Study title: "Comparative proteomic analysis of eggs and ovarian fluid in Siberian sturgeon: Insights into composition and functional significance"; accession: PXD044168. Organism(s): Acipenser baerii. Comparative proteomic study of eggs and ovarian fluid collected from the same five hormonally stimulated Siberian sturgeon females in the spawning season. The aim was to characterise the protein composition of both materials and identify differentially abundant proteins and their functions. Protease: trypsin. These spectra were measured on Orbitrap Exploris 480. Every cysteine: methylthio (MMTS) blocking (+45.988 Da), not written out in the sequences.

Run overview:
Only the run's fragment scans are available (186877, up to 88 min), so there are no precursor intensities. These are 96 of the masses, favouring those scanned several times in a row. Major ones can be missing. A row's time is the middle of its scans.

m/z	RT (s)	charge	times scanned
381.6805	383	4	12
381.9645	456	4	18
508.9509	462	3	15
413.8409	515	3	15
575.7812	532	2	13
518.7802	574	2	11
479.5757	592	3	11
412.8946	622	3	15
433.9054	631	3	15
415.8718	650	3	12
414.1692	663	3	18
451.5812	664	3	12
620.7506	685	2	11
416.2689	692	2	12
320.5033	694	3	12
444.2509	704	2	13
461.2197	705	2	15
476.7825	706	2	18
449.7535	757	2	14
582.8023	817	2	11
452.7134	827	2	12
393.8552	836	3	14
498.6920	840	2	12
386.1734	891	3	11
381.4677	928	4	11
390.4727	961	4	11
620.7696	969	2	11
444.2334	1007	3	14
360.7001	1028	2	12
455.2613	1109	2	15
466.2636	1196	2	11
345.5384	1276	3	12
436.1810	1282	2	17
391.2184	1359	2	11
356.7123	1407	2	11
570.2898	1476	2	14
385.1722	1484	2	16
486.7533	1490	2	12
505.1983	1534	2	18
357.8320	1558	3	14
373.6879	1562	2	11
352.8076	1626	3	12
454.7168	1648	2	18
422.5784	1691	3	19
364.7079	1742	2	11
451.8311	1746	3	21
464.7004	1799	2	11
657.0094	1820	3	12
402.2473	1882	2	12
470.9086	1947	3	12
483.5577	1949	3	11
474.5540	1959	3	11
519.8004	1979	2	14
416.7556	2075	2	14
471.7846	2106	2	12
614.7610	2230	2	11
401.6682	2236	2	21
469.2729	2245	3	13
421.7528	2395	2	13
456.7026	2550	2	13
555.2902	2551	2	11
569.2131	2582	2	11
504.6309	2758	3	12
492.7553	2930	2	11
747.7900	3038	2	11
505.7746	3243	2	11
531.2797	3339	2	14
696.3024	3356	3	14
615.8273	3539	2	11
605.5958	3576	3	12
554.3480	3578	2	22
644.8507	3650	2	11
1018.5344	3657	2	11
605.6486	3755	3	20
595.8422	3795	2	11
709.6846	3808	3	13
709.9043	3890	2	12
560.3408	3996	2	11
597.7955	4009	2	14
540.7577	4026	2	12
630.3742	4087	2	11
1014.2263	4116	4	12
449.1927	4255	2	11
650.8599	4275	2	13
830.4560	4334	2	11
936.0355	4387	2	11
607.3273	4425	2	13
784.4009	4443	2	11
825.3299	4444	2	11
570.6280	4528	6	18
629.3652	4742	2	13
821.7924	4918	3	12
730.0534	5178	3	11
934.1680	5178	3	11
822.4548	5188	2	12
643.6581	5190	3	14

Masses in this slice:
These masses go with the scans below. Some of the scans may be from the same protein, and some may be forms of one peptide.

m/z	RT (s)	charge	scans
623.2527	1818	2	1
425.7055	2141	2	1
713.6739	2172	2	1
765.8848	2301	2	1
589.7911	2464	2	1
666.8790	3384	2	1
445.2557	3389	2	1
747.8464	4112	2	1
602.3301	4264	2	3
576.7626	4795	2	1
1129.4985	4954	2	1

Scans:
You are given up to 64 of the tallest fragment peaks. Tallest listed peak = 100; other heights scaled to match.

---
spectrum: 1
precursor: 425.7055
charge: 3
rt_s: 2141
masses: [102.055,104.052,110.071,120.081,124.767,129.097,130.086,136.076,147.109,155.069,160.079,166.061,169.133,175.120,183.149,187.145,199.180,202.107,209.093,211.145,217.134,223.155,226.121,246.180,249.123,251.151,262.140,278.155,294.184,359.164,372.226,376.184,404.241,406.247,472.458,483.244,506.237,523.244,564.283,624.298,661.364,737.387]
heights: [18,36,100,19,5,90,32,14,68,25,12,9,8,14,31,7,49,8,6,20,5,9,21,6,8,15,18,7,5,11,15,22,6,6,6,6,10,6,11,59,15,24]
Assignment: unidentified

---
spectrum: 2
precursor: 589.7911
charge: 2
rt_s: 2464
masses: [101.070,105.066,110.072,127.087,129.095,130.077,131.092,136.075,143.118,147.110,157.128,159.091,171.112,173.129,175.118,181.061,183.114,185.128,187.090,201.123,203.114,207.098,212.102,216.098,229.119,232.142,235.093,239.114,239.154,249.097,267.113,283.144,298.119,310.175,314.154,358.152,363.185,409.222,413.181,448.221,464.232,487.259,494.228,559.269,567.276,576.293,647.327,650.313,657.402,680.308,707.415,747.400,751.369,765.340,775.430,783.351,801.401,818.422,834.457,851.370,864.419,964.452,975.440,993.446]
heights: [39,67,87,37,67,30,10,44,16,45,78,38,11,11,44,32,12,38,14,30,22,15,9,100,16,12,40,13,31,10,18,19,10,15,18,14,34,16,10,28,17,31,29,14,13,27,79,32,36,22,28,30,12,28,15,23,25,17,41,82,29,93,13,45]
Assignment: ALEVDWTSEK via the M+1 peak
Probability correct: 99%
From: SUMO-activating enzyme subunit 1 (sae1, A0AAD8CH90, Acipenser oxyrinchus)
Matched peaks: 147.110 [y1], 363.185 [y3], 464.232 [y4], 650.313 [y5], 765.340 [y6], 864.419 [y7], 993.446 [y8], 185.128 [b2], 975.440 [y8-H2O], 159.091 [immonium W]

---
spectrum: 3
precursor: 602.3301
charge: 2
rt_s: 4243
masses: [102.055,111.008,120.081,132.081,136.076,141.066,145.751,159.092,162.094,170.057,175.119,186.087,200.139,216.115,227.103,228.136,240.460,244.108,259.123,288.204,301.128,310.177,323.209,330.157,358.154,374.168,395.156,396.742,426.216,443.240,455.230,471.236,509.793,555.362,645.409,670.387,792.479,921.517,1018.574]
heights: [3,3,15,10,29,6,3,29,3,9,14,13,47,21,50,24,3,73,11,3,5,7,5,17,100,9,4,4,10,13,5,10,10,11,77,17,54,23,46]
Assignment: ANPEFPFLIR
Probability correct: 99%
From: NADH dehydrogenase [ubiquinone] 1 alpha subcomplex subunit 2 (EOD39_18672, A0A444V0A8, Acipenser ruthenus)
Matched peaks: 175.119 [y1], 288.204 [y2], 645.409 [y5], 323.209 [y5++], 792.479 [y6], 396.742 [y6++], 921.517 [y7], 1018.574 [y8], 509.793 [y8++], 186.087 [b2], 395.156 [b4-NH3], 102.055 [immonium E], 120.081 [immonium F]

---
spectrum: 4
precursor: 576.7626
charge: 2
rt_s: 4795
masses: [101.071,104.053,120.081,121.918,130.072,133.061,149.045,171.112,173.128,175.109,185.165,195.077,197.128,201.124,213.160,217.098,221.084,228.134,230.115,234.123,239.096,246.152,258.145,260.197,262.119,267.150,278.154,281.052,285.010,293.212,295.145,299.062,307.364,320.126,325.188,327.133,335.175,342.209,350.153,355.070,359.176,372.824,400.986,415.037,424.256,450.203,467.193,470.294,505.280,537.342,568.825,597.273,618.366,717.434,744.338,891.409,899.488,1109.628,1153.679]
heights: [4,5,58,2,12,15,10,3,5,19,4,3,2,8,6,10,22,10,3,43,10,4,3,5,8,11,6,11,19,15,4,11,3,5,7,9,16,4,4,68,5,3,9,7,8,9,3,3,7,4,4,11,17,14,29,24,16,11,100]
Assignment: NFFFFDGMK
Probability correct: 99%
From: SUMO-activating enzyme subunit 1 (sae1, A0AAD8CH90, Acipenser oxyrinchus)
Matched peaks: 278.154 [y2], 335.175 [y3], 450.203 [y4], 597.273 [y5], 744.338 [y6], 891.409 [y7], 262.119 [b2], 234.123 [a2], 320.126 [int. FDG], 467.193 [int. FFDG], 104.053 [immonium M], 120.081 [immonium F]

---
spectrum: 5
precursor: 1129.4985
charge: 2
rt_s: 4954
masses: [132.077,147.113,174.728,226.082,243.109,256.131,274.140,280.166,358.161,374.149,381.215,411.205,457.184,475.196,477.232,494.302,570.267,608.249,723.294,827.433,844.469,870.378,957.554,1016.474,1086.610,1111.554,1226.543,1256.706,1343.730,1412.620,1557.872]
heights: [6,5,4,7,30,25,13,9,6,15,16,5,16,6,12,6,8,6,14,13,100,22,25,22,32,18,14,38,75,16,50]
Assignment: NQMTIQEWEQVFDMSQDK via the M+1 peak
Probability correct: 99%
From: DNA replication licensing factor MCM6 (AOXY_G3811, A0AAD8GG91, Acipenser oxyrinchus)
Matched peaks: 147.113 [y1], 477.232 [y4], 723.294 [y6], 870.378 [y7], 1226.543 [y10], 1412.620 [y11], 243.109 [b2], 374.149 [b3], 475.196 [b4], 226.082 [b2-NH3], 457.184 [b4-H2O], 570.267 [b5-H2O]

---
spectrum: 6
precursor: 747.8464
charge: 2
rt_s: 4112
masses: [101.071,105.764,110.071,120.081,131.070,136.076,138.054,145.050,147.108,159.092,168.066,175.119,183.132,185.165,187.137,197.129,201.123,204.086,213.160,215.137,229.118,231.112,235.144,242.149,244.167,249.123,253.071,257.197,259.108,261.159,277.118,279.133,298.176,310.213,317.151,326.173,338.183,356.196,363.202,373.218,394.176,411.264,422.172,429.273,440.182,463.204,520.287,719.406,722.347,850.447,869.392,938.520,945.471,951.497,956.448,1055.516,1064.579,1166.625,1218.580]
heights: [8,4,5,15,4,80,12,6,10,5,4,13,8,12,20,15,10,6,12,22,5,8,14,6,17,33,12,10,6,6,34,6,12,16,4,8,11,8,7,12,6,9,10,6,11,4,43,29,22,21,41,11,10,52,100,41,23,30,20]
Assignment: EFYVSFSDFPTR
Probability correct: 99%
From: DNA replication licensing factor MCM6 (AOXY_G3811, A0AAD8GG91, Acipenser oxyrinchus)
Matched peaks: 175.119 [y1], 373.218 [y3], 520.287 [y4], 722.347 [y6], 956.448 [y8], 1055.516 [y9], 1218.580 [y10], 277.118 [b2], 440.182 [b3], 356.196 [y3-NH3], 259.108 [b2-H2O], 422.172 [b3-H2O], 249.123 [a2], 120.081 [immonium F], 136.076 [immonium Y]
Probable second peptide in the scan: LTLTLTMGTVVSTR, 2+, precursor 746.93. Ions: 215.137 [b2], 429.273 [b4], 719.406 [y7], 850.447 [y8], 951.497 [y9], 1064.579 [y10]

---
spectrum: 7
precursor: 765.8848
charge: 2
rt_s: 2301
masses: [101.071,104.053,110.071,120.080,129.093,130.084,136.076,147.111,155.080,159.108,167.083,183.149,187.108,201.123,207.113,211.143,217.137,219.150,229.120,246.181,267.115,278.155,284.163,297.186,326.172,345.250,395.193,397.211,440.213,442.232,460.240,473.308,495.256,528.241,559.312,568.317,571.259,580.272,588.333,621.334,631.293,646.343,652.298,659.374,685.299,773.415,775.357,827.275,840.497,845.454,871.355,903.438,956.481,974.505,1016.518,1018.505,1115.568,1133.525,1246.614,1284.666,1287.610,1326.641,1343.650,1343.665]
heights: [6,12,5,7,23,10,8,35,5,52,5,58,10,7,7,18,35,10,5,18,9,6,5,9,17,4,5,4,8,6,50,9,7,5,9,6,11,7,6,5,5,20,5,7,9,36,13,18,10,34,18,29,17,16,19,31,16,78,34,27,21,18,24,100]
Assignment: SVPLDNMNADQVVK via the M+1 peak
Probability correct: 99%
From: NADH dehydrogenase [ubiquinone] 1 alpha subcomplex subunit 2 (EOD39_18672, A0A444V0A8, Acipenser ruthenus)
Matched peaks: 147.111 [y1], 246.181 [y2], 345.250 [y3], 473.308 [y4], 588.333 [y5], 659.374 [y6], 773.415 [y7], 1018.505 [y9], 1133.525 [y10], 1246.614 [y11], 1343.665 [y12], 187.108 [b2], 284.163 [b3], 130.084 [y1-NH3], 1326.641 [y12-NH3], 326.172 [int. PLD], 440.213 [int. PLDN], 442.232 [int. DQVV], 685.299 [int. PLDNMN], 101.071 [immonium Q], 104.053 [immonium M]

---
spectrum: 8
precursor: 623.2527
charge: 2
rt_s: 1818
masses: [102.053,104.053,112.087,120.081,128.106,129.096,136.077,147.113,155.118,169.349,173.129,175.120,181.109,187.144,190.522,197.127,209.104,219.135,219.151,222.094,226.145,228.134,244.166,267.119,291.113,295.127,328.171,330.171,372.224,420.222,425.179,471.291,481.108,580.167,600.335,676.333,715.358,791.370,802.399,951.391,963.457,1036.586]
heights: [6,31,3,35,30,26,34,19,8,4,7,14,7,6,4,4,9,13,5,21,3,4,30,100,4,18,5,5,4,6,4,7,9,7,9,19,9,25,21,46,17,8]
Assignment: MYCSDEVQPK
Probability correct: 99%
From: DNA replication licensing factor MCM6 (AOXY_G3811, A0AAD8GG91, Acipenser oxyrinchus)
Matched peaks: 147.113 [y1], 244.166 [y2], 372.224 [y3], 471.291 [y4], 600.335 [y5], 715.358 [y6], 802.399 [y7], 951.391 [y8], 267.119 [a2], 228.134 [int. VQ], 481.108 [int. CSDE], 104.053 [immonium M], 136.077 [immonium Y]

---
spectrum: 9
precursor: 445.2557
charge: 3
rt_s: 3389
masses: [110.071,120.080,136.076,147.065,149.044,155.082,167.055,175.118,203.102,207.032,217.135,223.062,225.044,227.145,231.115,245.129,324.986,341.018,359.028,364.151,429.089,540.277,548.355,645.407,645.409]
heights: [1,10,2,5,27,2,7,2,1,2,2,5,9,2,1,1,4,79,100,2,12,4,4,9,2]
Assignment: KANPEFPFLIR via the M+2 peak
Probability correct: 75%
Competing matches: none of these (prob. 25%)
From: NADH dehydrogenase [ubiquinone] 1 alpha subcomplex subunit 2 (EOD39_18672, A0A444V0A8, Acipenser ruthenus), if the peptide is right
Matched peaks: 175.118 [y1], 548.355 [y4], 645.409 [y5], 540.277 [b5], 120.080 [immonium F]

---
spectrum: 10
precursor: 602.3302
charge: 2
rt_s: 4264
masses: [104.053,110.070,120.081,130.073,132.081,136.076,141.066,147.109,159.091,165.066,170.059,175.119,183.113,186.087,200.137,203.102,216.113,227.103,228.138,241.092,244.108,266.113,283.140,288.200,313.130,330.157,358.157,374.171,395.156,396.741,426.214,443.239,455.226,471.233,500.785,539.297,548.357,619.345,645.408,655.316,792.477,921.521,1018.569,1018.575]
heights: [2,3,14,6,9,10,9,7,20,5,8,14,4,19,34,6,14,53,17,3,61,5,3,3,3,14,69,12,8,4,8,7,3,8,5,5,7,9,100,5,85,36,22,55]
Same precursor as scan 3 and at about the same time. Recurring here: scan 3's b2, y1, y2, y5, y6, y6++, y7 and y8.
Assignment: ANPEFPFLIR
Probability correct: 99%
From: NADH dehydrogenase [ubiquinone] 1 alpha subcomplex subunit 2 (EOD39_18672, A0A444V0A8, Acipenser ruthenus)
Matched peaks: 175.119 [y1], 288.200 [y2], 548.357 [y4], 645.408 [y5], 792.477 [y6], 396.741 [y6++], 921.521 [y7], 1018.575 [y8], 186.087 [b2], 283.140 [b3], 500.785 [y8-H2O++], 266.113 [b3-NH3], 395.156 [b4-NH3], 227.103 [int. PE], 374.171 [int. PEF], 120.081 [immonium F]

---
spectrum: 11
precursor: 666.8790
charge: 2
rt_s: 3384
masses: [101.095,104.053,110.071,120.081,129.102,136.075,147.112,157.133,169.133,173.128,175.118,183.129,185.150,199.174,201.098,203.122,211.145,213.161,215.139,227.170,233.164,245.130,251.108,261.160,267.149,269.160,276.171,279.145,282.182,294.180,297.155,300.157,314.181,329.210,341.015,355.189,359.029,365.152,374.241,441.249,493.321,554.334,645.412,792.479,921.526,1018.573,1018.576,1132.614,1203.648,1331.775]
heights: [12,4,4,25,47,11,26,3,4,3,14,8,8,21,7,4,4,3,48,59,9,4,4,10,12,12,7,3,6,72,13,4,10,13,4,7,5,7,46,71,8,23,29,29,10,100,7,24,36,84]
Assignment: KANPEFPFLIR via the M+1 peak
Probability correct: 99%
From: NADH dehydrogenase [ubiquinone] 1 alpha subcomplex subunit 2 (EOD39_18672, A0A444V0A8, Acipenser ruthenus)
Matched peaks: 175.118 [y1], 645.412 [y5], 792.479 [y6], 921.526 [y7], 1018.573 [y8], 1132.614 [y9], 1203.648 [y10], 314.181 [b3], 297.155 [b3-NH3], 374.241 [int. FLI], 120.081 [immonium F]

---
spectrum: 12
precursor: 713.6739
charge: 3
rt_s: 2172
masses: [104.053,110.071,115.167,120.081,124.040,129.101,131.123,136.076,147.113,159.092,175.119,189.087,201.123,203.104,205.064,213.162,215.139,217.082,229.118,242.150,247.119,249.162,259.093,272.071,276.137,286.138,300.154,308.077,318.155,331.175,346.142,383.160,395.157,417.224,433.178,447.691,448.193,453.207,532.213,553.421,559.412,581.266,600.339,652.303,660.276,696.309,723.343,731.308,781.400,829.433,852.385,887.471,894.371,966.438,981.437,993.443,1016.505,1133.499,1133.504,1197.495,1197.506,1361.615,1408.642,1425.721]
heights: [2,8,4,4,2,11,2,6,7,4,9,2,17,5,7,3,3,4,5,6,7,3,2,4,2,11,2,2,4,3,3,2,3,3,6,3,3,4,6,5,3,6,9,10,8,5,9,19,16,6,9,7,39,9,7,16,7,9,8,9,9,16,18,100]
Assignment: VEKEETLISEEEAAQYDR
Probability correct: 99%
From: SUMO-activating enzyme subunit 1 (sae1, A0AAD8CH90, Acipenser oxyrinchus)
Matched peaks: 175.119 [y1], 453.207 [y3], 581.266 [y4], 652.303 [y5], 723.343 [y6], 852.385 [y7], 981.437 [y8], 1197.506 [y10], 229.118 [b2], 829.433 [b7], 201.123 [a2], 136.076 [immonium Y]
Probable second peptide in the scan: DIGM[Oxidation]VYAQHCAR, 2+, precursor 713.31. Ions: 286.138 [b3], 433.178 [b4], 532.213 [y4], 731.308 [y6], 894.371 [y7], 993.443 [y8], 1197.495 [y10]

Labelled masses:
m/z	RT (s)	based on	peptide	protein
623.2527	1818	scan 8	MYCSDEVQPK	DNA replication licensing factor MCM6 (A0AAD8GG91)
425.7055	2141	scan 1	unknown	-
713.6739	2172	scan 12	VEKEETLISEEEAAQYDR	sae1
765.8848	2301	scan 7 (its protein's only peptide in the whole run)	SVPLDNMNADQVVK via the M+1 peak	NADH dehydrogenase [ubiquinone] 1 alpha subcomplex subunit 2 (A0A444V0A8) (rests on one peptide)
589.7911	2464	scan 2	ALEVDWTSEK via the M+1 peak	sae1
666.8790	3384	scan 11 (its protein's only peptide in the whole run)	KANPEFPFLIR via the M+1 peak	NADH dehydrogenase [ubiquinone] 1 alpha subcomplex subunit 2 (A0A444V0A8) (rests on one peptide)
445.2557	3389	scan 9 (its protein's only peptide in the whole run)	KANPEFPFLIR via the M+2 peak (uncertain)	NADH dehydrogenase [ubiquinone] 1 alpha subcomplex subunit 2 (A0A444V0A8), if the peptide is right (rests on one peptide)
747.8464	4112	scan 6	EFYVSFSDFPTR	DNA replication licensing factor MCM6 (A0AAD8GG91)
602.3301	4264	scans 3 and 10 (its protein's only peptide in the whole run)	ANPEFPFLIR	NADH dehydrogenase [ubiquinone] 1 alpha subcomplex subunit 2 (A0A444V0A8) (rests on one peptide)
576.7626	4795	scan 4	NFFFFDGMK	sae1
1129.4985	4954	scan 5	NQMTIQEWEQVFDMSQDK via the M+1 peak	DNA replication licensing factor MCM6 (A0AAD8GG91)

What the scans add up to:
- Scans 2, 4 and 12: 3 peptides of SUMO-activating enzyme subunit 1 (sae1, A0AAD8CH90, Acipenser oxyrinchus). These scans cover residues 2-19, 216-225 and 324-332 of its 475 residues.
- Scans 3, 7, 10 and 11: 3 peptides of NADH dehydrogenase [ubiquinone] 1 alpha subcomplex subunit 2 (EOD39_18672, A0A444V0A8, Acipenser ruthenus). These scans cover residues 47-57 and 77-90 of its 100 residues. Scan 9 may belong here too.
- Scans 5, 6 and 8: 3 peptides of DNA replication licensing factor MCM6 (AOXY_G3811, A0AAD8GG91, Acipenser oxyrinchus). These scans cover residues 107-118, 325-342 and 632-641 of its 820 residues.